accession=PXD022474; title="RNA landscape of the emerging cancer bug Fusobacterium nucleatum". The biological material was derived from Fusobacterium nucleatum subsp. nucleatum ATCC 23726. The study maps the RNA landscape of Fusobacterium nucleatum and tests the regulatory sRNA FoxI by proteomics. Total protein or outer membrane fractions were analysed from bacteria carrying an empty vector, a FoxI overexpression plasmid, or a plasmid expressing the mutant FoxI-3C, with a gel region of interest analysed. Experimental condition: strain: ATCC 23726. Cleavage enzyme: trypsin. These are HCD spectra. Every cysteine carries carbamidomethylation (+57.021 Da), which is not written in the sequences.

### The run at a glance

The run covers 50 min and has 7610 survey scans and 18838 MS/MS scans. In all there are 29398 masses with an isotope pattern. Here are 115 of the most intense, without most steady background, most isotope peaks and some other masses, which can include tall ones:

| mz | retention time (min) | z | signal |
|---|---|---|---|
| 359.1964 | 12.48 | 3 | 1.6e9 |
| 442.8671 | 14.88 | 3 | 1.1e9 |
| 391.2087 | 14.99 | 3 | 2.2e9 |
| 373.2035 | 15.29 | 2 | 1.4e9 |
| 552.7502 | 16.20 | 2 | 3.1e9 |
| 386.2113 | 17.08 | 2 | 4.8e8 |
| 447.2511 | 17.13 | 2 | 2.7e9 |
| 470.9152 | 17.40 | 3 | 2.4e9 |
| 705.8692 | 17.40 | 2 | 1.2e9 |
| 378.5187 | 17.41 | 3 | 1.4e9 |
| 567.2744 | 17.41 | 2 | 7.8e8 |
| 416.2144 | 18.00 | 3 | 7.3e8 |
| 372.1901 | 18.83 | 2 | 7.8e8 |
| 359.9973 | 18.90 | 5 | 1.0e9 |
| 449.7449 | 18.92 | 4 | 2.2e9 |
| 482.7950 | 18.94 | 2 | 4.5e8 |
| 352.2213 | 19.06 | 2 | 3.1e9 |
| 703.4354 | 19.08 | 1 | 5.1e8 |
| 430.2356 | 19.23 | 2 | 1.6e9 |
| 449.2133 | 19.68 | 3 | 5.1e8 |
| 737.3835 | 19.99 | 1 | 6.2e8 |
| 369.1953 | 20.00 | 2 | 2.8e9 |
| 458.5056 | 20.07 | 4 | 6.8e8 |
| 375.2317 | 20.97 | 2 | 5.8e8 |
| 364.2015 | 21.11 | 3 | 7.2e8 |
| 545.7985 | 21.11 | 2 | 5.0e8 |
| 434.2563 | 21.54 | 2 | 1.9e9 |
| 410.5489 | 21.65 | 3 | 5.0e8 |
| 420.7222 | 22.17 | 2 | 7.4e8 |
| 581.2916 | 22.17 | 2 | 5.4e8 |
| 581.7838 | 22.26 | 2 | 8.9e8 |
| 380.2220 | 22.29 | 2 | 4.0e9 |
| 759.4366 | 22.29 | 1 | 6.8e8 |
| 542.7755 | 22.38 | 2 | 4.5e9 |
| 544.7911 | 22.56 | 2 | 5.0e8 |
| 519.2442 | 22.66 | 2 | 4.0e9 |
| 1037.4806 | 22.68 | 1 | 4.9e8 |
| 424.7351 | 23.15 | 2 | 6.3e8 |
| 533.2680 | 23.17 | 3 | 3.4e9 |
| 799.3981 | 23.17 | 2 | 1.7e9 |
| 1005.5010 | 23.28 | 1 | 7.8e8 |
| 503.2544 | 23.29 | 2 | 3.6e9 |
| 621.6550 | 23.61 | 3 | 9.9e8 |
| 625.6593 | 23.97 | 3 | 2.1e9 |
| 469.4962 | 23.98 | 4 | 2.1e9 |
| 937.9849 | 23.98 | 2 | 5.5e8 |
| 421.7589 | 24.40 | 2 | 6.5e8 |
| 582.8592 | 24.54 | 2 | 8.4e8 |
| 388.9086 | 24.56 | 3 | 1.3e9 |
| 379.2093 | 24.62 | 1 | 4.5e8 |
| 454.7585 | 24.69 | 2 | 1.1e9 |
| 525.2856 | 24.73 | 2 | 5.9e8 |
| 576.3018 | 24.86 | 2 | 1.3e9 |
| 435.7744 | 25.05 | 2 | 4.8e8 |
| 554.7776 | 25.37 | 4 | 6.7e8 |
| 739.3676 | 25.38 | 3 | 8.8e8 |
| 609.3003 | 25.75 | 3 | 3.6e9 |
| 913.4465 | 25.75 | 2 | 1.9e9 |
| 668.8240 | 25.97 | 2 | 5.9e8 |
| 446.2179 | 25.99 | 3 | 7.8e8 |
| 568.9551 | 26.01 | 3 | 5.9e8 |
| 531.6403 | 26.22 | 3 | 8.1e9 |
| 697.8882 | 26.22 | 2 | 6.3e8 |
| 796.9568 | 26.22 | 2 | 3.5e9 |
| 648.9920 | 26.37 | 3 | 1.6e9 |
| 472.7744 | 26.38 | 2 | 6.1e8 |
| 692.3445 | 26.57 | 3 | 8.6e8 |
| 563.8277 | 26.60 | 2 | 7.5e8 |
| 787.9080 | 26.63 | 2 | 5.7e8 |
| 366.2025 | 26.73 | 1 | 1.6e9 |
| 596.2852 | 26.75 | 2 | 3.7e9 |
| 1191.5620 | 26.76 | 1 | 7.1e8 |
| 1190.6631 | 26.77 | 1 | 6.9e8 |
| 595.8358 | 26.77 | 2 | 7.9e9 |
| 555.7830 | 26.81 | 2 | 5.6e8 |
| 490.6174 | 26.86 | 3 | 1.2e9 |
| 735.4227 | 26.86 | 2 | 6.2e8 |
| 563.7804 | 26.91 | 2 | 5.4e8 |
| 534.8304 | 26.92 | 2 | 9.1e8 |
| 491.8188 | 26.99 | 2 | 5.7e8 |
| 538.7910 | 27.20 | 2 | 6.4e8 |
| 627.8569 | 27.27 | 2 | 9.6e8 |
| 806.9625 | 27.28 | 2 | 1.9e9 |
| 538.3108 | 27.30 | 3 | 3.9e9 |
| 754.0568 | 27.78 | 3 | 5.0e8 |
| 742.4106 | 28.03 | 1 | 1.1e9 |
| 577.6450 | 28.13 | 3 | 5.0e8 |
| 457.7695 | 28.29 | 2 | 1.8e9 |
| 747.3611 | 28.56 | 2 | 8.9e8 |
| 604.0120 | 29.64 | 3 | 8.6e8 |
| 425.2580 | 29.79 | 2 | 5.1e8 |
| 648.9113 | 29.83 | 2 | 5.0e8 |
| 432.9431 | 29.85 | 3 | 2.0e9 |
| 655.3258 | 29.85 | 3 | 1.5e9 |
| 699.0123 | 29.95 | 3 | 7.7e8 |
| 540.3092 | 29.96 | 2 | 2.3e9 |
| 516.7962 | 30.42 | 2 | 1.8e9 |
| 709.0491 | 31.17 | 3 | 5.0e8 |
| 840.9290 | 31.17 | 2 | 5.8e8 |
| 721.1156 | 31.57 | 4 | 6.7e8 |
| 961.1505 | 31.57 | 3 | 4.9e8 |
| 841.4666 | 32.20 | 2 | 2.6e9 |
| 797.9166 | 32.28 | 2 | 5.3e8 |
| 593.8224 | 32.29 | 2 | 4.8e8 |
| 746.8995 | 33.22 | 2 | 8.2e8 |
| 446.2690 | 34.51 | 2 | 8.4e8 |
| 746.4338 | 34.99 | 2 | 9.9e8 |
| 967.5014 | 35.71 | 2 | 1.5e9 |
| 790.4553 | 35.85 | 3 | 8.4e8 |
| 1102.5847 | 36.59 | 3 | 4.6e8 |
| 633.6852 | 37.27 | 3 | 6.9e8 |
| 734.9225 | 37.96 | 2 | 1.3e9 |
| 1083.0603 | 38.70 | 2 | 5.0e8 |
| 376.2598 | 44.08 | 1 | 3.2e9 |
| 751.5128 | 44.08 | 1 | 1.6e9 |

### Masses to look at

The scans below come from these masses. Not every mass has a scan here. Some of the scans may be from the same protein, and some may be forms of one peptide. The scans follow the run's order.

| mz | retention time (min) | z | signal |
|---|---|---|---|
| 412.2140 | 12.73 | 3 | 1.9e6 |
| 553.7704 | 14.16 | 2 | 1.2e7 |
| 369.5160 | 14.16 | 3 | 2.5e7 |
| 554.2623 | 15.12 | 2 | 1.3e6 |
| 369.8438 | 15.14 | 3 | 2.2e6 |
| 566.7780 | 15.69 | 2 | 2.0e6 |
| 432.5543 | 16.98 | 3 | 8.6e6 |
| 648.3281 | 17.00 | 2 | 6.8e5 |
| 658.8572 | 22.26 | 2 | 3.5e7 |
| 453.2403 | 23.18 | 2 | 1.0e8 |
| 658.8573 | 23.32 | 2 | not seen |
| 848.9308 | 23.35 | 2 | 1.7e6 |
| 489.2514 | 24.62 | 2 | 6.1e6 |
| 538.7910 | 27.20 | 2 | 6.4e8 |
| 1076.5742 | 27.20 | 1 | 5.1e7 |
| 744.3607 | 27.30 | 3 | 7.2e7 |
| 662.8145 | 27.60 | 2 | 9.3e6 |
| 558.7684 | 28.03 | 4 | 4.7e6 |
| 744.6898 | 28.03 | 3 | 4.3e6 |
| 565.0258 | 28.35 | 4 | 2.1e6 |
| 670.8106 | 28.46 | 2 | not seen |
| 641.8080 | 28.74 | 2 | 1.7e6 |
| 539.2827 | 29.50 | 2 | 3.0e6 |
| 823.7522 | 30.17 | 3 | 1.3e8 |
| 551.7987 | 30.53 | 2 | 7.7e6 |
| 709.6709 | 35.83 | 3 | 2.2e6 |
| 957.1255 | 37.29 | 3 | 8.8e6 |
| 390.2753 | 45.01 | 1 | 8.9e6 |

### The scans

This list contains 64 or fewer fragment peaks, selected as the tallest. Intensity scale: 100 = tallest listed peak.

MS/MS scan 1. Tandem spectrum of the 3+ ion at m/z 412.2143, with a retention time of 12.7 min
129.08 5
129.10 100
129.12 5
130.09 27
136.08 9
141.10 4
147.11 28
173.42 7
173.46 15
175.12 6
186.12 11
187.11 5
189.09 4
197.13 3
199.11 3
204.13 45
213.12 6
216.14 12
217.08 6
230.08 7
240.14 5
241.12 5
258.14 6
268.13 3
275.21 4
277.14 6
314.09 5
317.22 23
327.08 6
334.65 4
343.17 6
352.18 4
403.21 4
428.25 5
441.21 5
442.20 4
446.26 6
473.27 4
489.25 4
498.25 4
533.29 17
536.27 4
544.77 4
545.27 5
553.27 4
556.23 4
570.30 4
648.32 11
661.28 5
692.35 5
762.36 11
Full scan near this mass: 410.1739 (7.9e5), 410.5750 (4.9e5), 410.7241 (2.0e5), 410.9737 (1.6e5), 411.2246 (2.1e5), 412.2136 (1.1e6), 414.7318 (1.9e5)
Ion assignments:
mz,ion
129.10,y1-H2O
130.09,y1-NH3
147.11,y1
186.12,y2-H2O
187.11,y2-NH3
189.09,ES-CO internal
204.13,y2
216.14,SK internal
217.08,ES internal
230.08,ND internal
240.14,b2-H2O
241.12,b2-NH3
258.14,b2
317.22,y3
343.17,b6-NH3++
428.25,y4-H2O
446.26,y4
473.27,b4
489.25,y9++
533.29,y5
544.77,b10++
545.27,b10++ M+1
570.30,b5-NH3
648.32,y6
762.36,y7
Putative peptide: KESKNDSELGK
Conf.: 99%
Protein: Phosphoglycerate kinase (pgk, Q8RFN7)

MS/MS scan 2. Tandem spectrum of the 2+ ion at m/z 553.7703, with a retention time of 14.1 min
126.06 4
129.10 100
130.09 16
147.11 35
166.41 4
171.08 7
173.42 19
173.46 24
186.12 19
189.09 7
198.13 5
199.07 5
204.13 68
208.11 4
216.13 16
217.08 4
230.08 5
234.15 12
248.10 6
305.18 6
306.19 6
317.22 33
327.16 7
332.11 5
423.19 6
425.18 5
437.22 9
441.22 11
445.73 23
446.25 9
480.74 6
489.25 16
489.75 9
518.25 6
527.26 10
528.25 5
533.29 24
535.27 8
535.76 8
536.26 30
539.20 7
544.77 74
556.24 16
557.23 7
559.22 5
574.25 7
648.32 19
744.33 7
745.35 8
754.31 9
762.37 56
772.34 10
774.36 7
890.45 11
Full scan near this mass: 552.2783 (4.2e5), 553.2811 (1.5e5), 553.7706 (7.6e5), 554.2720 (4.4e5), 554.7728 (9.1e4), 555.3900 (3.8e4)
Against scan 1, the neutral mass is about 128.10 Da lighter. Shared peaks include that scan's y1, y2, y3, y4, y5, y6, y7 and y9++.
Ion assignments:
mz,ion
129.10,y1-H2O
130.09,y1-NH3
147.11,y1
186.12,y2-H2O
189.09,a2
199.07,b2-H2O
204.13,y2
216.13,SK internal
217.08,b2
317.22,y3
327.16,b3-H2O
332.11,DSE internal
437.22,y8-NH3++
441.22,b4-H2O
445.73,y8++
446.25,y4
480.74,y9-NH3++
489.25,y9++
533.29,y5
544.77,precursor-H2O++
556.24,b5-H2O
574.25,b5
648.32,y6
745.35,y7-NH3
762.37,y7
890.45,y8
Putative peptide: ESKNDSELGK
Conf.: 99%
Protein: Phosphoglycerate kinase (pgk, Q8RFN7)

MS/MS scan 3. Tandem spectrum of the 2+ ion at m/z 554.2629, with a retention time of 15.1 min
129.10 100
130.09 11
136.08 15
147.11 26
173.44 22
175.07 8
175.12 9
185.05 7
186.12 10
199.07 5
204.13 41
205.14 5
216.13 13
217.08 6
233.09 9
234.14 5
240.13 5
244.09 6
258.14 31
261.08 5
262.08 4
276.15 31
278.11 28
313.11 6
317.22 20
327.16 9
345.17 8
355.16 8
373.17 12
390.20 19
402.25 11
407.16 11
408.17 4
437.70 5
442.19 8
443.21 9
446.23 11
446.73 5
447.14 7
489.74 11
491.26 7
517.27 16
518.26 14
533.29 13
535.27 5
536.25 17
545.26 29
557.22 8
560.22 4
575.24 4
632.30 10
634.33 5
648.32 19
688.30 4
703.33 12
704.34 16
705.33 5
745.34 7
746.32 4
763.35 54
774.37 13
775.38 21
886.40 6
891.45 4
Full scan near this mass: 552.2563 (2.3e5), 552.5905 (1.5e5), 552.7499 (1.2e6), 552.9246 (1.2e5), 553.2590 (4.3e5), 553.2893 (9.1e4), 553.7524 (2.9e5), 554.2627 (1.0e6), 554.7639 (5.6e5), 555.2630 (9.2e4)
Compared with scan 2, the neutral mass is about 0.99 Da heavier. Shared peaks include that scan's b2, y1, y2, y3, y5 and y6. Moved by the same mass, divided by the ion's charge: scan 2's b5 to 575.24, y7 to 763.35, y8 to 891.45, y9++ to 489.74.
Ion assignments:
mz,ion
129.10,y1-H2O
130.09,y1-NH3
147.11,y1
186.12,y2-H2O
199.07,b2-H2O
204.13,y2
217.08,b2
258.14,y5-H2O++
317.22,y3
327.16,b3-H2O
345.17,b3
373.17,y7-H2O++
442.19,b4-H2O
447.14,N[Deamidated]DSE internal
489.74,y9++
533.29,y5
545.26,precursor-H2O++
557.22,b5-H2O
575.24,b5
648.32,y6
745.34,y7-H2O
746.32,y7-NH3
763.35,y7
891.45,y8
Putative peptide: ESKN[Deamidated]DSELGK
Conf.: 99%
Protein: Phosphoglycerate kinase (pgk, Q8RFN7)

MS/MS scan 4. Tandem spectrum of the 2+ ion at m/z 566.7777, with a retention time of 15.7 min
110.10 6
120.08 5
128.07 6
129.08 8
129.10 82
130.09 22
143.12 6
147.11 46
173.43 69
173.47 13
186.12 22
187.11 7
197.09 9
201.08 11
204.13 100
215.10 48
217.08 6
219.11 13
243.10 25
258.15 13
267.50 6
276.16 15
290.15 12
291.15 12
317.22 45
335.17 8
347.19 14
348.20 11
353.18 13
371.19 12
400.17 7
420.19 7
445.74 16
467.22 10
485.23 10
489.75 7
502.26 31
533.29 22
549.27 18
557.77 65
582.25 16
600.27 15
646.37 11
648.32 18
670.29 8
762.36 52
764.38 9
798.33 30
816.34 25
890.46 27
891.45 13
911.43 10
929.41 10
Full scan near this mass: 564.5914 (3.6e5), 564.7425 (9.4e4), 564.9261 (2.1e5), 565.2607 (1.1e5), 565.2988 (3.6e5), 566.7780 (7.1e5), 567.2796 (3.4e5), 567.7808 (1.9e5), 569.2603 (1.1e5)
Relative to scan 2, this peptide measures about 26.01 Da heavier. The peaks in common include that scan's y1, y2, y3, y5, y6, y7, y8 and y8++. Shifted by that mass: scan 2's b2 to 243.10, b5 to 600.27.
Ion assignments:
mz,ion
128.07,a1
129.10,y1-H2O
130.09,y1-NH3
147.11,y1
186.12,y2-H2O
187.11,y2-NH3
204.13,y2
215.10,a2
217.08,SE internal
243.10,b2
258.15,y5-H2O++
317.22,y3
353.18,b3-H2O
371.19,b3
445.74,y8++
467.22,b4-H2O
485.23,b4
533.29,y5
557.77,precursor-H2O++
582.25,b5-H2O
600.27,b5
648.32,y6
762.36,y7
798.33,b7-H2O
816.34,b7
890.46,y8
929.41,b8
Putative peptide: [Delta:H(2)C(2)]-ESKNDSELGK
Conf.: 80%
Runners-up: anything else [20%]
Protein: Phosphoglycerate kinase (pgk, Q8RFN7), if the peptide is right

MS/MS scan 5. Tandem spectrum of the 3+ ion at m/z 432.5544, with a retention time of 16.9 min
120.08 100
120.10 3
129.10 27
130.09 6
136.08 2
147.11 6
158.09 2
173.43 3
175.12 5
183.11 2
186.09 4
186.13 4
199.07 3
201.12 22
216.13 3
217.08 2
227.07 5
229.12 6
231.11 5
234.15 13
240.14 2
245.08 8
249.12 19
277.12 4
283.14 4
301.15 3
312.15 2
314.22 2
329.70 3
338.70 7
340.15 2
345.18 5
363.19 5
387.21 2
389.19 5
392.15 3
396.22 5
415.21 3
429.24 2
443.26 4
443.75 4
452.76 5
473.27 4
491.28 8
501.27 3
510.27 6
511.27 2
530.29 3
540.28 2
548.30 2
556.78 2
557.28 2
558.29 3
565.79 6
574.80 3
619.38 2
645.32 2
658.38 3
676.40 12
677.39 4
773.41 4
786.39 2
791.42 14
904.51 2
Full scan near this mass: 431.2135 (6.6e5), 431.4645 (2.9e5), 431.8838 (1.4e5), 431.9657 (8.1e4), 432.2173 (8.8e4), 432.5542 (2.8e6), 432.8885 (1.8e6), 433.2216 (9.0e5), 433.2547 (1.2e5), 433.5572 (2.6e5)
Ion assignments:
mz,ion
120.08,immonium F
129.10,y1-H2O
130.09,y1-NH3
147.11,y1
186.13,GK internal
199.07,ES-H2O internal
201.12,DL-CO internal
216.13,y2-H2O
217.08,ES internal
227.07,ED-H2O internal
229.12,DL internal
234.15,y2
245.08,ED internal
249.12,a2
277.12,b2
314.22,GKK internal
329.70,y6-H2O++
338.70,y6++
345.18,y3-H2O
363.19,y3
387.21,y7-H2O++
392.15,b3
396.22,y7++
429.24,DGKK internal
443.26,GKKE internal
443.75,y8-H2O++
452.76,y8++
473.27,y4-H2O
491.28,y4
501.27,y9-H2O++
510.27,y9++
565.79,y10-H2O++
574.80,y10++
619.38,y5
676.40,y6
773.41,y7-H2O
791.42,y7
904.51,y8
Putative peptide: FEDLDGKKESK
Conf.: 99%
Protein: Phosphoglycerate kinase (pgk, Q8RFN7)

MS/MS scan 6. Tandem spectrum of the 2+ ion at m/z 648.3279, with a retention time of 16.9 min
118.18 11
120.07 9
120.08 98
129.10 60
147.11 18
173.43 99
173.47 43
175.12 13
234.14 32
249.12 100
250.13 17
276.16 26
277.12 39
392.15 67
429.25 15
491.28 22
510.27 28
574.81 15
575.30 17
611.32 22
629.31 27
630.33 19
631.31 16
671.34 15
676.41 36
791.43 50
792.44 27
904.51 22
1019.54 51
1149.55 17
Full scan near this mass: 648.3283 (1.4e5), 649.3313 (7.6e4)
Same neutral mass as scan 5, at another charge and at about the same time. Recurring here: that scan's b3, y1, y2, y4, y6, y7, y8 and y9++.
Ion assignments:
mz,ion
120.08,immonium F
129.10,y1-H2O
147.11,y1
234.14,y2
249.12,a2
277.12,b2
392.15,b3
429.25,DGKK internal
491.28,y4
510.27,y9++
676.41,y6
791.43,y7
904.51,y8
1019.54,y9
1149.55,b10
Putative peptide: FEDLDGKKESK
Conf.: 99%
Protein: Phosphoglycerate kinase (pgk, Q8RFN7)

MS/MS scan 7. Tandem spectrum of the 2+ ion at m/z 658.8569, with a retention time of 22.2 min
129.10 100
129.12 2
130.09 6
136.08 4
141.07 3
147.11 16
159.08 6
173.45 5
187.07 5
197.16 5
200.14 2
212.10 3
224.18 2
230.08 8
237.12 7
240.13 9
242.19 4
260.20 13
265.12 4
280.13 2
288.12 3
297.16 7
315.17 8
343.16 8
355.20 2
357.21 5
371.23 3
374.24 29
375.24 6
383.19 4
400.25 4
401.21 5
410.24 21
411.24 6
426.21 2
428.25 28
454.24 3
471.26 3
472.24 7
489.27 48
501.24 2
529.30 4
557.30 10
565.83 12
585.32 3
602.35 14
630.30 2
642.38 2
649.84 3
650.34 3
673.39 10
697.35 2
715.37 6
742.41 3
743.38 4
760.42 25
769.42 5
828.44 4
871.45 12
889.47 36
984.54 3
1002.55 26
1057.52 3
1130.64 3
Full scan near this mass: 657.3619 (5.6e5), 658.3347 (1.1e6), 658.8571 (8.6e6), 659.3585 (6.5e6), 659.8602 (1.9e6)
Ion assignments:
mz,ion
129.10,y1-H2O
130.09,y1-NH3
147.11,y1
159.08,a2
187.07,b2
230.08,N[Deamidated]N internal
242.19,y2-H2O
260.20,y2
288.12,ESA internal
297.16,b3-H2O
315.17,b3
343.16,IN[Deamidated]N internal
357.21,y3-NH3
371.23,EKL internal
374.24,y3
400.25,a4
401.21,LESA internal
410.24,b4-H2O
428.25,b4
472.24,b9++
489.27,y4
529.30,a5
557.30,b5
565.83,y10++
585.32,y5-NH3
602.35,y5
650.34,precursor-NH3++
673.39,y6
697.35,b7-H2O
715.37,b7
742.41,y7-H2O
760.42,y7
828.44,b8
871.45,y8-H2O
889.47,y8
984.54,y9-H2O
1002.55,y9
1057.52,b10
1130.64,y10
Putative peptide: GEKLESAIN[Deamidated]NLK
Conf.: 80%
Runners-up: GEKLESAINN[Deamidated]LK [15%]
The peaks do not settle the modification site.
Protein: Phosphoglycerate kinase (pgk, Q8RFN7)

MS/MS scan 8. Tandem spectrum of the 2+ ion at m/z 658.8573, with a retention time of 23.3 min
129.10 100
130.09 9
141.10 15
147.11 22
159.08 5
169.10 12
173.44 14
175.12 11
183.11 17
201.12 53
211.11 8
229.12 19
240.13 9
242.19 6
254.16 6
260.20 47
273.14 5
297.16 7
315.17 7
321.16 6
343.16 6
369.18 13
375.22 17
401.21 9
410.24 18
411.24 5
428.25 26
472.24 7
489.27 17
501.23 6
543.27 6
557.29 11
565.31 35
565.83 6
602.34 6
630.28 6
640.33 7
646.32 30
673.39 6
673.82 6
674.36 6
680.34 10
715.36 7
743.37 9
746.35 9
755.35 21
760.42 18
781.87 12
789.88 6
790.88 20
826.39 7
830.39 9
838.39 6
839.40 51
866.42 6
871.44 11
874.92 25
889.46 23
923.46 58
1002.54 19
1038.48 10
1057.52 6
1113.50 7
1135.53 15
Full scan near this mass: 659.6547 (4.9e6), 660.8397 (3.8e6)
Ion assignments:
mz,ion
129.10,y1-H2O
130.09,y1-NH3
147.11,y1
159.08,a2
242.19,y2-H2O
260.20,y2
297.16,b3-H2O
315.17,b3
343.16,INN[Deamidated] internal
375.22,y3
410.24,b4-H2O
428.25,b4
472.24,y4-NH3
489.27,y4
557.29,b5
565.83,y10++
673.39,y6
715.36,b7
760.42,y7
871.44,y8-H2O
889.46,y8
1002.54,y9
1057.52,b10
Putative peptide: GEKLESAINN[Deamidated]LK
Conf.: 99%
Protein: Phosphoglycerate kinase (pgk, Q8RFN7)

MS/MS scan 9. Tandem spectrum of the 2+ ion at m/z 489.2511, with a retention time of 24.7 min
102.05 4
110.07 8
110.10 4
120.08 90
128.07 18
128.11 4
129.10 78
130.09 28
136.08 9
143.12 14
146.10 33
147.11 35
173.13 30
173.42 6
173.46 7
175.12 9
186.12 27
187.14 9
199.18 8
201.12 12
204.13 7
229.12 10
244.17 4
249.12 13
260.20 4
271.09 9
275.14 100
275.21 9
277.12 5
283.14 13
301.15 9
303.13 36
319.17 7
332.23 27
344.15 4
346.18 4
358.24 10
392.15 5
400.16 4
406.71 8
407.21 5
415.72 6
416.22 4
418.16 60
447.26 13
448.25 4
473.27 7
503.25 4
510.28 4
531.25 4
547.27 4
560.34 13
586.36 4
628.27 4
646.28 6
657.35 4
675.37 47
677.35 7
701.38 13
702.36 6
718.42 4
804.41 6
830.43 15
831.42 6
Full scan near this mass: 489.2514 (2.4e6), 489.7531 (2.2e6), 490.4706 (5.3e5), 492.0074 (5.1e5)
Ion assignments:
mz,ion
102.05,immonium E
120.08,immonium F
129.10,y1-H2O
130.09,y1-NH3
146.10,a1
147.11,y1
186.12,GK internal
201.12,DL-CO internal
229.12,DL internal
275.14,a2
275.21,y2
301.15,DGK internal
303.13,b2
332.23,y3
344.15,DLD internal
400.16,b3-H2O
418.16,b3
447.26,y4
503.25,a4
531.25,b4
560.34,y5
628.27,b5-H2O
646.28,b5
657.35,y6-H2O
675.37,y6
804.41,y7
Putative peptide: [Delta:H(2)C(2)]-FEDLDGKK
Conf.: 70%
Runners-up: anything else [30%]
Protein: Phosphoglycerate kinase (pgk, Q8RFN7), if the peptide is right

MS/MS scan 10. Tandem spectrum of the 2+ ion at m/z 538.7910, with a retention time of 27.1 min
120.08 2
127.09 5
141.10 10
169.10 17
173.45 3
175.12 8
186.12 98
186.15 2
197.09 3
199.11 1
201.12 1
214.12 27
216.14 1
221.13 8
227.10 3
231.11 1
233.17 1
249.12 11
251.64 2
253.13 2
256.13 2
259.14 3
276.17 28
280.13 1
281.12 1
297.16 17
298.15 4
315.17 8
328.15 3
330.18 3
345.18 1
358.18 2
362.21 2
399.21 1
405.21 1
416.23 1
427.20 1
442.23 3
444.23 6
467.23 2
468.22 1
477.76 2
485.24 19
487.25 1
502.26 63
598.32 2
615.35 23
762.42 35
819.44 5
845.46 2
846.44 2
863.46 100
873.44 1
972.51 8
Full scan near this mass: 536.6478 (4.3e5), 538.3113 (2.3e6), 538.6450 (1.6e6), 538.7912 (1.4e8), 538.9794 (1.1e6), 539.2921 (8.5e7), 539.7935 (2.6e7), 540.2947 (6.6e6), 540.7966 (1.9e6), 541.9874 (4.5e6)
Ion assignments:
mz,ion
120.08,immonium F
175.12,y1
186.12,a2
197.09,b2-NH3
199.11,PE-CO internal
201.12,VT internal
214.12,b2
221.13,TF-CO internal
227.10,PE internal
231.11,TF-H2O internal
249.12,TF internal
251.64,y4++
259.14,y2-NH3
276.17,y2
297.16,b3-H2O
315.17,b3
328.15,PET internal
362.21,TFI internal
405.21,y3
444.23,b4-H2O
485.24,y4-NH3
487.25,FIPE internal
502.26,y4
598.32,y5-NH3
615.35,y5
762.42,y6
845.46,y7-H2O
846.44,y7-NH3
863.46,y7
Putative peptide: NVTFIPETR
Conf.: 99%
Protein: Phosphoglycerate kinase (pgk, Q8RFN7)

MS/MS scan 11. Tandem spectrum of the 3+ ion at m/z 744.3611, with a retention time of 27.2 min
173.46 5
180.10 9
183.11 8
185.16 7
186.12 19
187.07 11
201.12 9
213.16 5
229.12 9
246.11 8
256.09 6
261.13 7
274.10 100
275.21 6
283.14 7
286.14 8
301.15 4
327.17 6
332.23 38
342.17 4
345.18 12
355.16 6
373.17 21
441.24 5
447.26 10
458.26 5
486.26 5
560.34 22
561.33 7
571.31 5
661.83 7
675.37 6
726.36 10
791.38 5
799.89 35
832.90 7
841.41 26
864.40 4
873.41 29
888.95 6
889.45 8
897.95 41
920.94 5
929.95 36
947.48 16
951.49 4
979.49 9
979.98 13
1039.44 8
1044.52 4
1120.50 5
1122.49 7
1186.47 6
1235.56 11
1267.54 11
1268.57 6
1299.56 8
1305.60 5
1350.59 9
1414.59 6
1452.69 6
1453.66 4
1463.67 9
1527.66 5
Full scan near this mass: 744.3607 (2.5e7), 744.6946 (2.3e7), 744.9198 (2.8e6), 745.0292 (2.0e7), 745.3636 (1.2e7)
Ion assignments:
mz,ion
185.16,VL-CO internal
186.12,GK internal
187.07,GE internal
201.12,EV-CO internal
213.16,VL internal
229.12,EV internal
246.11,a3
256.09,b3-H2O
261.13,LM[Oxidation] internal
274.10,b3
275.21,y2
286.14,GEV internal
301.15,DGK internal
332.23,y3
345.18,a4
355.16,b4-H2O
373.17,b4
447.26,y4
458.26,a5
486.26,b5
560.34,y5
661.83,y11++
675.37,y6
726.36,y12++
791.38,y13-NH3++
799.89,y13++
841.41,y14-CH4SO++
864.40,y14-H2O++
873.41,y14++
897.95,y15-CH4SO++
920.94,y15-H2O++
929.95,y15++
947.48,y16-CH4SO++
951.49,y8
979.49,y16++
979.98,y16++ M+1
Putative peptide: SGEVLM[Oxidation]FENTRFEDLDGKK
Conf.: 99%
Protein: Phosphoglycerate kinase (pgk, Q8RFN7)

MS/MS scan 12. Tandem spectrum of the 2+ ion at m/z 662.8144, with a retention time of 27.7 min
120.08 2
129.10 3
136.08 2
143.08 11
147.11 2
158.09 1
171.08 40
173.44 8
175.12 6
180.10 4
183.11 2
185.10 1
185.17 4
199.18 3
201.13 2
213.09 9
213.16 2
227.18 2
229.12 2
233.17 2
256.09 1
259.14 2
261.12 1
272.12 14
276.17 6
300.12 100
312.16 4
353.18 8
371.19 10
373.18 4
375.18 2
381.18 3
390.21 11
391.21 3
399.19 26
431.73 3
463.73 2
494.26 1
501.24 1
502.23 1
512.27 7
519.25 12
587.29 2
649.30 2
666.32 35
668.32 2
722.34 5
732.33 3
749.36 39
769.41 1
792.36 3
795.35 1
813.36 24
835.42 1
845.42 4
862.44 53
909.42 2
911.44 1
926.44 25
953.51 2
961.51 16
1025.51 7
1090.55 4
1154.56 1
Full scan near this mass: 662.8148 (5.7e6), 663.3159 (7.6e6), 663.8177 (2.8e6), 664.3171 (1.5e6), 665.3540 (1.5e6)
Ion assignments:
mz,ion
120.08,immonium F
143.08,a2
158.09,y1-NH3
171.08,b2
175.12,y1
185.17,VL-CO internal
201.13,EV-CO internal
213.16,VL internal
229.12,EV internal
259.14,y2-NH3
272.12,a3
276.17,y2
300.12,b3
371.19,a4
373.18,y3-NH3
381.18,b4-H2O
390.21,y3
399.19,b4
431.73,y7-CH4SO++
463.73,y7++
494.26,b5-H2O
501.24,y4-H2O
502.23,y4-NH3
512.27,b5
519.25,y4
666.32,y5
749.36,y6-CH4SO
795.35,y6-H2O
813.36,y6
862.44,y7-CH4SO
909.42,y7-NH3
926.44,y7
961.51,y8-CH4SO
1025.51,y8
1090.55,y9-CH4SO
1154.56,y9
Putative peptide: [Delta:H(2)C(2)]-SGEVLM[Oxidation]FENTR
Conf.: 85%
Runners-up: anything else [15%]
Protein: Phosphoglycerate kinase (pgk, Q8RFN7)

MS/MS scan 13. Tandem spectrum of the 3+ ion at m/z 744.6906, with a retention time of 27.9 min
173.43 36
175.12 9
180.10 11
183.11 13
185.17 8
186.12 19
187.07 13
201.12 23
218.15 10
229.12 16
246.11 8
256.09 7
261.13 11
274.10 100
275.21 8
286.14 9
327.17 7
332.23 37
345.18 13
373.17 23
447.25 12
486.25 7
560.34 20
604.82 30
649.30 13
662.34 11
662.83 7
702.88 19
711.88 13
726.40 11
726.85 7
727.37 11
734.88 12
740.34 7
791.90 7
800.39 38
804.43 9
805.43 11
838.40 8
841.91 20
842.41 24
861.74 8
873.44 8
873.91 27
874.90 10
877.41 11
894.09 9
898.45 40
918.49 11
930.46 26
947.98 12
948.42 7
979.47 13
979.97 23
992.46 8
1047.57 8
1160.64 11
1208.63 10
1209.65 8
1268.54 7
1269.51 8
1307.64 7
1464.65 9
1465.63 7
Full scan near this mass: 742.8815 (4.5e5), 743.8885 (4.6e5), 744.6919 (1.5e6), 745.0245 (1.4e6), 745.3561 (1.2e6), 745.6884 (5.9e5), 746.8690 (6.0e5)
Relative to scan 11, this peptide measures about 0.99 Da heavier. The peaks in common include scan 11's b3, b4, b5, y2, y3, y4 and y5. Moved by the same mass, divided by the ion's charge: that scan's y11++ to 662.34, y12++ to 726.85, y13++ to 800.39, y14++ to 873.91, y15++ to 930.46.
Ion assignments:
mz,ion
186.12,GK internal
187.07,GE internal
201.12,EV-CO internal
229.12,EV internal
246.11,a3
256.09,b3-H2O
261.13,LM[Oxidation] internal
274.10,b3
275.21,y2
286.14,GEV internal
332.23,y3
373.17,b4
447.25,y4
486.25,b5
560.34,y5
604.82,y10++
662.34,y11++
726.85,y12++
800.39,y13++
873.91,y14++
898.45,y15-CH4SO++
930.46,y15++
947.98,y16-CH4SO++
979.97,y16++
1208.63,y10
Putative peptide: SGEVLM[Oxidation]FEN[Deamidated]TRFEDLDGKK
Conf.: 99%
Protein: Phosphoglycerate kinase (pgk, Q8RFN7)

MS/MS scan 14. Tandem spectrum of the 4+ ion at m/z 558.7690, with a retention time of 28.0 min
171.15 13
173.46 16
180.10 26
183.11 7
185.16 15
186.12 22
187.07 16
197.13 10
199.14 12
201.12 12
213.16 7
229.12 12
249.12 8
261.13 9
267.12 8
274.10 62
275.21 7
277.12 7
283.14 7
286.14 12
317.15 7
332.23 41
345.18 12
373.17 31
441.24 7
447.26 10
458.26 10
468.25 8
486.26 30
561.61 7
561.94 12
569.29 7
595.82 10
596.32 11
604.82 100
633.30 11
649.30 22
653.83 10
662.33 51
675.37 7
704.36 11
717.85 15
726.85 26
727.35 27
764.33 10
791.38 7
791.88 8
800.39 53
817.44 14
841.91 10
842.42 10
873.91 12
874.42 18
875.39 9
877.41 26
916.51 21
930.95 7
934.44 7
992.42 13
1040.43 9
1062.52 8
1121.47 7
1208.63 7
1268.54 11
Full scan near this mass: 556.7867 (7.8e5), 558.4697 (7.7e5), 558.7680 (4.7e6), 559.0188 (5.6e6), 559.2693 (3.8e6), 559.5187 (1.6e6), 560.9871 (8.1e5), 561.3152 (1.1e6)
The same neutral mass as scan 13, at another charge and at about the same time. Shared peaks include scan 13's y3, y4, y10, y10++, y11++, y12++, y13++ and y14++.
Ion assignments:
mz,ion
185.16,VL-CO internal
186.12,GK internal
187.07,GE internal
201.12,EV-CO internal
213.16,VL internal
229.12,EV internal
249.12,FE-CO internal
261.13,LM[Oxidation] internal
274.10,b3
275.21,y2
277.12,FE internal
286.14,GEV internal
332.23,y3
345.18,a4
373.17,b4
447.26,y4
458.26,a5
468.25,b5-H2O
486.26,b5
595.82,y10-H2O++
596.32,y10-H2O++ M+1
604.82,y10++
633.30,b6
653.83,y11-NH3++
662.33,y11++
675.37,y6
717.85,y12-H2O++
726.85,y12++
727.35,y12++ M+1
791.38,y13-H2O++
791.88,y13-NH3++
800.39,y13++
841.91,y14-CH4SO++
873.91,y14++
874.42,y14++ M+1
1208.63,y10
Putative peptide: SGEVLM[Oxidation]FEN[Deamidated]TRFEDLDGKK
Conf.: 99%
Protein: Phosphoglycerate kinase (pgk, Q8RFN7)

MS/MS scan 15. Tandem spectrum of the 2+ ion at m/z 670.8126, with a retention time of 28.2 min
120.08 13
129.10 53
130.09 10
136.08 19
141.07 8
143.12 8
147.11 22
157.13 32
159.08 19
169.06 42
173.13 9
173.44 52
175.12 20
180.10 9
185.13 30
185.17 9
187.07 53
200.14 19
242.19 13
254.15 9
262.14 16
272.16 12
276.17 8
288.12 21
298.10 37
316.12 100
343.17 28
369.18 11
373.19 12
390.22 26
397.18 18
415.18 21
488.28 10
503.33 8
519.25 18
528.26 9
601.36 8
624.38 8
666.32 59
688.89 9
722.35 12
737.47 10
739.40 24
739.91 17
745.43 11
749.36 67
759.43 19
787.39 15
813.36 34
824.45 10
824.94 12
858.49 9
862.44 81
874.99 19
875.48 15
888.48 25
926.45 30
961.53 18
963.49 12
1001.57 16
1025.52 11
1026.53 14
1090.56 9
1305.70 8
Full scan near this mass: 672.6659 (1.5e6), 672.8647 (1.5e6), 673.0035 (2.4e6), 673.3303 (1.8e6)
Compared with scan 12, this peptide measures about 16.00 Da heavier. The peaks in common include scan 12's y1, y2, y3, y4, y5, y6, y7 and y8. Shifted by that mass: that scan's b2 to 187.07, b3 to 316.12, b4 to 415.18, b5 to 528.26.
Ion assignments:
mz,ion
120.08,immonium F
159.08,a2
169.06,b2-H2O
175.12,y1
187.07,b2
276.17,y2
288.12,a3
298.10,b3-H2O
316.12,b3
373.19,y3-NH3
390.22,y3
397.18,b4-H2O
415.18,b4
519.25,y4
528.26,b5
666.32,y5
749.36,y6-CH4SO
813.36,y6
862.44,y7-CH4SO
926.45,y7
1025.52,y8
1090.56,y9-CH4SO
Putative peptide: [Acetyl]-SGEVLM[Oxidation]FENTR
Conf.: 85%
Runners-up: anything else [15%]
Protein: Phosphoglycerate kinase (pgk, Q8RFN7)

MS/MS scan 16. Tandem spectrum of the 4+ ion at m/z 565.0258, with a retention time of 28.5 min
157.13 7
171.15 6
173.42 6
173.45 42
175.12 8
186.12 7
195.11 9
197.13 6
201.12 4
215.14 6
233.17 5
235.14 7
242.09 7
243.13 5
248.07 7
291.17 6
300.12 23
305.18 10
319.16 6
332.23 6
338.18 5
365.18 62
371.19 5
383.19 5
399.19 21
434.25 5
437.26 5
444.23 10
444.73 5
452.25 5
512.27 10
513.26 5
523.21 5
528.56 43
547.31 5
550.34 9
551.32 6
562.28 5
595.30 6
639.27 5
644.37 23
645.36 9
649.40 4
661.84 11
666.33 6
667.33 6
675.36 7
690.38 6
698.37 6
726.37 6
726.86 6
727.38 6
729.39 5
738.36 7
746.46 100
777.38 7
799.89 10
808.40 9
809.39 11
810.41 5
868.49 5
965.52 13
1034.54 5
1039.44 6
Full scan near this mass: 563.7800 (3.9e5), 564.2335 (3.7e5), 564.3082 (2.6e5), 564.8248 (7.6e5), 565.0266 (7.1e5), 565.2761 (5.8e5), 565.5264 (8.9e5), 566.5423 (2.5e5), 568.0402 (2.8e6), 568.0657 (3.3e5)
Ion assignments:
mz,ion
300.12,b3
332.23,y3
338.18,y6++
399.19,b4
512.27,b5
661.84,y11++
675.36,y6
726.37,y12++
799.89,y13++
Putative peptide: [Delta:H(2)C(2)]-SGEVLM[Oxidation]FENTRFEDLDGKK
Conf.: 40%
Runners-up: anything else [60%]
Protein: Phosphoglycerate kinase (pgk, Q8RFN7), if the peptide is right

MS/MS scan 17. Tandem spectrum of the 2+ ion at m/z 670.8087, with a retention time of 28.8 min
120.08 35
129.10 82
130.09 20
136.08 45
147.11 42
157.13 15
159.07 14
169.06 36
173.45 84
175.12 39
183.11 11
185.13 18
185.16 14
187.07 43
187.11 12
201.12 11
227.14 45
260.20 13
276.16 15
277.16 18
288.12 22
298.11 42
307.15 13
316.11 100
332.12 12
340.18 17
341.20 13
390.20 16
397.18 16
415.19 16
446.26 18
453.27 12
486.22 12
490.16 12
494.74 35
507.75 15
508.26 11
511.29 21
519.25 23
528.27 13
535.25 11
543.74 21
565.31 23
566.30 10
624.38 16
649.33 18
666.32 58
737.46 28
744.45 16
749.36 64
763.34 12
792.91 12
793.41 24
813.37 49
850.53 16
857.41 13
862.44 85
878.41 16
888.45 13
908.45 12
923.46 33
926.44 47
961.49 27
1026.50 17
Same precursor as scan 15. The peaks in common include that scan's b4, b5, y1, y2, y4, y5, y6 and y7.
Ion assignments:
mz,ion
120.08,immonium F
159.07,a2
169.06,b2-H2O
175.12,y1
187.07,b2
276.16,y2
288.12,a3
298.11,b3-H2O
316.11,b3
390.20,y3
397.18,b4-H2O
415.19,b4
519.25,y4
528.27,b5
666.32,y5
749.36,y6-CH4SO
813.37,y6
862.44,y7-CH4SO
908.45,y7-H2O
926.44,y7
Putative peptide: [Acetyl]-SGEVLM[Oxidation]FENTR
Conf.: 85%
Runners-up: anything else [15%]
Protein: Phosphoglycerate kinase (pgk, Q8RFN7)

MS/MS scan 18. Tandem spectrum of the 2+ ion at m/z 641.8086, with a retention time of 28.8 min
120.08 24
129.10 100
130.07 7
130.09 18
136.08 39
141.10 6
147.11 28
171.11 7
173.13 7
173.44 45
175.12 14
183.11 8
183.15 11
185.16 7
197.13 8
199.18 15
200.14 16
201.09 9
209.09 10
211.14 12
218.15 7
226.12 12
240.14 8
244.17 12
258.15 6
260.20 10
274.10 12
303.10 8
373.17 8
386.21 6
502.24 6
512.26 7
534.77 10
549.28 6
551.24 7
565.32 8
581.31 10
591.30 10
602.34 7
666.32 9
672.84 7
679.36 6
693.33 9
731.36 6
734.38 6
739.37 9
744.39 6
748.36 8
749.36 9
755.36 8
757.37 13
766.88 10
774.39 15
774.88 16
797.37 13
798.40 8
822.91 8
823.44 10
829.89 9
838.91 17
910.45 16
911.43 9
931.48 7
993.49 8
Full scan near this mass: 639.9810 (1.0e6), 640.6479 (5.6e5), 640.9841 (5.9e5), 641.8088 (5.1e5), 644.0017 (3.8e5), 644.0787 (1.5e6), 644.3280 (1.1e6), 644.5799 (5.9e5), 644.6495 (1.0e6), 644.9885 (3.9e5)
Ion assignments:
mz,ion
120.08,immonium F
175.12,y1
274.10,b3
373.17,b4
666.32,y5
910.45,y7
Putative peptide: SGEVLMFENTR
Conf.: 90%
Protein: Phosphoglycerate kinase (pgk, Q8RFN7)

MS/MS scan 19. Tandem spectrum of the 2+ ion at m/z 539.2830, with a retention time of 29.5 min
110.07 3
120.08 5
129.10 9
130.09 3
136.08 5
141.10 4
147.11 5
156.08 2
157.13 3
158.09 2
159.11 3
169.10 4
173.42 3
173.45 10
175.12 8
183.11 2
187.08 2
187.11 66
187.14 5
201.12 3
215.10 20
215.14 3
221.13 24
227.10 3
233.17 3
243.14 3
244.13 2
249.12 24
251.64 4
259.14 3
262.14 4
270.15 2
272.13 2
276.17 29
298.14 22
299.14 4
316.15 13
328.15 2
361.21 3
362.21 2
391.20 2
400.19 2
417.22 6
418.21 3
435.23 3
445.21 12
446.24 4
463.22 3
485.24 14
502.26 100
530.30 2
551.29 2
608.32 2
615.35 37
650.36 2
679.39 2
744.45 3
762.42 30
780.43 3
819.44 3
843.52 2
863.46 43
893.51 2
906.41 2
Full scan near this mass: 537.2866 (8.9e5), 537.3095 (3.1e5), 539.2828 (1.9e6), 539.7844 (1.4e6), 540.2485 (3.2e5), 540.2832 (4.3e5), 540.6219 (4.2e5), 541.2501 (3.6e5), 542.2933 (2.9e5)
Compared with scan 10, this peptide measures about 0.98 Da heavier. The peaks in common include that scan's y1, y2, y4, y4++, y5, y6 and y7. Moved by the same mass: that scan's b2 to 215.10, b3 to 316.15.
Ion assignments:
mz,ion
120.08,immonium F
158.09,y1-NH3
175.12,y1
183.11,VT-H2O internal
187.11,a2
201.12,VT internal
215.10,b2
221.13,TF-CO internal
227.10,PE internal
249.12,TF internal
251.64,y4++
259.14,y2-NH3
276.17,y2
298.14,b3-H2O
316.15,b3
362.21,TFI internal
435.23,a4
445.21,b4-H2O
463.22,b4
485.24,y4-NH3
502.26,y4
615.35,y5
762.42,y6
863.46,y7
Putative peptide: N[Deamidated]VTFIPETR
Conf.: 99%
Protein: Phosphoglycerate kinase (pgk, Q8RFN7)

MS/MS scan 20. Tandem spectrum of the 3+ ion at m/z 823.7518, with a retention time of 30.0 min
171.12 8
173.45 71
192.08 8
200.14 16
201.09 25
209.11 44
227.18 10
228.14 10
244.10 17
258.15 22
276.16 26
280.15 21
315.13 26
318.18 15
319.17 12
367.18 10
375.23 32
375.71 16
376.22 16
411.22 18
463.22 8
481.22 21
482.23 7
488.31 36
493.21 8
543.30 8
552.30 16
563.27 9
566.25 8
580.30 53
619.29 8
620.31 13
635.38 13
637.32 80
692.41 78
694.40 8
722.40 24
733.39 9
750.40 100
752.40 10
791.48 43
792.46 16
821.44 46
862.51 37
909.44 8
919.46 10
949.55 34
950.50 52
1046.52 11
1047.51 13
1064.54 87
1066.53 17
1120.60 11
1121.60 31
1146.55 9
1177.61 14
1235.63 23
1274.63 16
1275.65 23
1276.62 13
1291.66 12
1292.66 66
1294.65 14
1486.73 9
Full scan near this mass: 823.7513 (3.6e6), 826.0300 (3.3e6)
Ion assignments:
mz,ion
171.12,GI internal
200.14,NI-CO internal
201.09,AE internal
209.11,b2
228.14,NI internal
244.10,EN internal
258.15,y2-H2O
276.16,y2
280.15,b3
315.13,AEN internal
318.18,GFL internal
367.18,b4
375.23,y3
375.71,b8++
411.22,b9++
463.22,b5-H2O
481.22,b5
488.31,y4
552.30,y11-H2O++
563.27,b6-NH3
580.30,b12-H2O++
619.29,b7-H2O
635.38,y5
637.32,b7
692.41,y6
722.40,a8
750.40,b8
791.48,y7
821.44,b9
862.51,y8
909.44,b20-NH3++
949.55,y9
950.50,b10
1046.52,b11-H2O
1047.51,b11-NH3
1064.54,b11
1121.60,y11
1177.61,b12
1235.63,y12
1275.65,y13-NH3
1292.66,y13
Putative peptide: AHASNVGIAENIGNGN[Deamidated]SAVGFLVEK
Conf.: 55%
Runners-up: AHASNVGIAENIGN[Deamidated]GNSAVGFLVEK [40%]
The peaks do not settle the modification site.
Protein: Phosphoglycerate kinase (pgk, Q8RFN7)

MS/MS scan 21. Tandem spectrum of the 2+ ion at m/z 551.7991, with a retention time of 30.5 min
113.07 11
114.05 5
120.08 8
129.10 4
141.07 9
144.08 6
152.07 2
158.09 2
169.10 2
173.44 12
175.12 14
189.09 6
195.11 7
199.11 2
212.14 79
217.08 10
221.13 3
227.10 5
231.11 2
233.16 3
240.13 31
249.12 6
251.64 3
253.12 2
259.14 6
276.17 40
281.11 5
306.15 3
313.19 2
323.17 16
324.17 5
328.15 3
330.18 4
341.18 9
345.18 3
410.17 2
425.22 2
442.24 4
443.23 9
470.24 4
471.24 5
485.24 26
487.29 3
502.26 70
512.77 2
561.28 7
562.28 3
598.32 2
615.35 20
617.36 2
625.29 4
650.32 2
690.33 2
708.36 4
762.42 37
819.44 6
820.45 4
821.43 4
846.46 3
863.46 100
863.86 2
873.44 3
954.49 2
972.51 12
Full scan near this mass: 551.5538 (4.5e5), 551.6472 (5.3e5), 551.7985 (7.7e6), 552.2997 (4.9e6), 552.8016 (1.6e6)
Relative to scan 10, this peptide measures about 26.02 Da heavier. Recurring here: that scan's y1, y2, y4, y4++, y5, y6 and y7. Shifted by that mass: that scan's b2 to 240.13, b3 to 341.18.
Ion assignments:
mz,ion
113.07,a1
120.08,immonium F
141.07,b1
158.09,y1-NH3
175.12,y1
199.11,PE-CO internal
212.14,a2
221.13,TF-CO internal
227.10,PE internal
240.13,b2
249.12,TF internal
251.64,y4++
259.14,y2-NH3
276.17,y2
313.19,a3
323.17,b3-H2O
328.15,PET internal
341.18,b3
470.24,b4-H2O
485.24,y4-NH3
502.26,y4
598.32,y5-NH3
615.35,y5
762.42,y6
863.46,y7
Putative peptide: [Delta:H(2)C(2)]-NVTFIPETR
Conf.: 90%
Protein: Phosphoglycerate kinase (pgk, Q8RFN7)

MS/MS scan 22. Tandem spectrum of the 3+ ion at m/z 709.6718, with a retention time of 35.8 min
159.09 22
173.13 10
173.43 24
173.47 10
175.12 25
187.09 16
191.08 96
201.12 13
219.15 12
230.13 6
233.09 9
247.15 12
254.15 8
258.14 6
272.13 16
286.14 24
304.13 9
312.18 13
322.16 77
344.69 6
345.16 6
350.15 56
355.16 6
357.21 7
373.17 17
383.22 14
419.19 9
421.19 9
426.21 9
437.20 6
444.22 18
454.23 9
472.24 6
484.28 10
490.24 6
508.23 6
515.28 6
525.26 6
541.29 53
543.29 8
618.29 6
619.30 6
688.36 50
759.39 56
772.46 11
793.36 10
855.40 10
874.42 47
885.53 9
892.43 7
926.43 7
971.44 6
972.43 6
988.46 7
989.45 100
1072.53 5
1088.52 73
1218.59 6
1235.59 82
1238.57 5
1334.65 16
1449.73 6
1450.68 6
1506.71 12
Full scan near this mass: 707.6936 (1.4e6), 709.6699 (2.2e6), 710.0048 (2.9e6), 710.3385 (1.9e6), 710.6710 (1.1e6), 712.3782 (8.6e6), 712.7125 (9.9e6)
Ion assignments:
mz,ion
159.09,immonium W
173.13,SL-CO internal
175.12,y1
201.12,SL internal
219.15,VF-CO internal
247.15,VF internal
272.13,GDV internal
286.14,LGD internal
312.18,y2
322.16,a2
344.69,y6++
345.16,WAS internal
350.15,b2
373.17,SLGD internal
383.22,y3
419.19,GDVF internal
421.19,b3
541.29,y5
618.29,y11++
688.36,y6
759.39,y7
793.36,b7
874.42,y8
892.43,b8
971.44,y9-H2O
972.43,y9-NH3
989.45,y9
1088.52,y10
1235.59,y11
1334.65,y12
1506.71,y14
Putative peptide: YWASLGDVFVN[Deamidated]DAFGTAHR
Conf.: 99%
Protein: Phosphoglycerate kinase (pgk, Q8RFN7)

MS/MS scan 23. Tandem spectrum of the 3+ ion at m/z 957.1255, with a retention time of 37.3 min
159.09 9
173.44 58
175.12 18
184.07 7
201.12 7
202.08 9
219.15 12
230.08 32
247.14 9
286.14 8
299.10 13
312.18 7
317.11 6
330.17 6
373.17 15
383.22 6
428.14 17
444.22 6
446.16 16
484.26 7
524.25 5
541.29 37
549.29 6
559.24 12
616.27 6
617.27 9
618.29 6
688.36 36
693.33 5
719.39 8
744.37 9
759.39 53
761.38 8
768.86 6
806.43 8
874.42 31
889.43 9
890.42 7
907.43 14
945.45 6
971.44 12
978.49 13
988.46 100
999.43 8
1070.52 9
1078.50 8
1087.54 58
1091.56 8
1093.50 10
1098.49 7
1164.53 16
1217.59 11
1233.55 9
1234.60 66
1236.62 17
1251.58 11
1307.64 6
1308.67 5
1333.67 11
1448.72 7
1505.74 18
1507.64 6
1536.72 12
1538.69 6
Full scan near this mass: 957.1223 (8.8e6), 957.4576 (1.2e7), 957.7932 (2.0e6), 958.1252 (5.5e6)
Compared with scan 22, this peptide measures about 742.36 Da heavier. Recurring here: that scan's y1, y2, y3, y5, y6, y7 and y8.
Ion assignments:
mz,ion
159.09,immonium W
175.12,y1
201.12,SL internal
202.08,a2
219.15,VF-CO internal
230.08,b2
247.14,VF internal
286.14,LGD internal
299.10,b3-H2O
312.18,y2
317.11,b3
330.17,SEL internal
373.17,SLGD internal
383.22,y3
428.14,b4-H2O
446.16,b4
484.26,y4
524.25,y5-NH3
541.29,y5
549.29,KYWA internal
559.24,b5
616.27,b6
617.27,b11-H2O++
688.36,y6
744.37,y14-H2O++
759.39,y7
768.86,b14++
874.42,y8
907.43,b8
971.44,y9-NH3
988.46,y9
1070.52,y10-NH3
1087.54,y10
1093.50,b9
1164.53,b10
1217.59,y11-NH3
1233.55,b11-H2O
1234.60,y11
1251.58,b11
1333.67,y12
1448.72,y13
1505.74,y14
1536.72,b14
Putative peptide: NDSELGKYWASLGDVFVNDAFGTAHR
Conf.: 99%
Protein: Phosphoglycerate kinase (pgk, Q8RFN7)

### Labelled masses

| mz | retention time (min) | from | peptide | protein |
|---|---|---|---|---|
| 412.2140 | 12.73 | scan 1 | KESKNDSELGK | pgk |
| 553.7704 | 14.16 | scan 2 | ESKNDSELGK | pgk |
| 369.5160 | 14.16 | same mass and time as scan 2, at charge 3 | ESKNDSELGK | pgk |
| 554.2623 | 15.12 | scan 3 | ESKN[Deamidated]DSELGK | pgk |
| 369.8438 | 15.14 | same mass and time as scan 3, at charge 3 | ESKN[Deamidated]DSELGK | pgk |
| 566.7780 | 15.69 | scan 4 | [Delta:H(2)C(2)]-ESKNDSELGK (uncertain) | pgk, if the peptide is right |
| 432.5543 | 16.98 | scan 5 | FEDLDGKKESK | pgk |
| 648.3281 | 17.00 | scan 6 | FEDLDGKKESK | pgk |
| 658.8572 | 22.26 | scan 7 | GEKLESAIN[Deamidated]NLK (site uncertain) | pgk |
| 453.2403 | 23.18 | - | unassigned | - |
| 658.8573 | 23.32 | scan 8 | GEKLESAINN[Deamidated]LK | pgk |
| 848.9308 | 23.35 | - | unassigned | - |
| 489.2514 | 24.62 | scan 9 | [Delta:H(2)C(2)]-FEDLDGKK (uncertain) | pgk, if the peptide is right |
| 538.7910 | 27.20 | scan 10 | NVTFIPETR | pgk |
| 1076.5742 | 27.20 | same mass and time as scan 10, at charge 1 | NVTFIPETR | pgk |
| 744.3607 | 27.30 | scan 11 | SGEVLM[Oxidation]FENTRFEDLDGKK | pgk |
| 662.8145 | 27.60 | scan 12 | [Delta:H(2)C(2)]-SGEVLM[Oxidation]FENTR | pgk |
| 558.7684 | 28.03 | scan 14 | SGEVLM[Oxidation]FEN[Deamidated]TRFEDLDGKK | pgk |
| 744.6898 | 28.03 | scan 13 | SGEVLM[Oxidation]FEN[Deamidated]TRFEDLDGKK | pgk |
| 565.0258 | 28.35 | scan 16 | [Delta:H(2)C(2)]-SGEVLM[Oxidation]FENTRFEDLDGKK (only a guess) | pgk, if the peptide is right |
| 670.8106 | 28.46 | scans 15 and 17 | [Acetyl]-SGEVLM[Oxidation]FENTR | pgk |
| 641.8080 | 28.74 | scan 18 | SGEVLMFENTR | pgk |
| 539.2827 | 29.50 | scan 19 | N[Deamidated]VTFIPETR | pgk |
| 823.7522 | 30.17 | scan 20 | AHASNVGIAENIGNGN[Deamidated]SAVGFLVEK (site uncertain) | pgk |
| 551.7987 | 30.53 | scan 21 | [Delta:H(2)C(2)]-NVTFIPETR | pgk |
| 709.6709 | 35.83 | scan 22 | YWASLGDVFVN[Deamidated]DAFGTAHR | pgk |
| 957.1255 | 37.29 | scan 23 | NDSELGKYWASLGDVFVNDAFGTAHR | pgk |
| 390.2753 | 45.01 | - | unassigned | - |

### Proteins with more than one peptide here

- Scans 1, 2, 3, 5, 6, 7, 8, 10, 11, 12, 13, 14, 15, 17, 18, 19, 20, 21, 22 and 23: 10 peptides of Phosphoglycerate kinase (pgk, Q8RFN7). These scans cover residues 87-180 of its 398 residues. Scans 4, 9 and 16 may belong here too.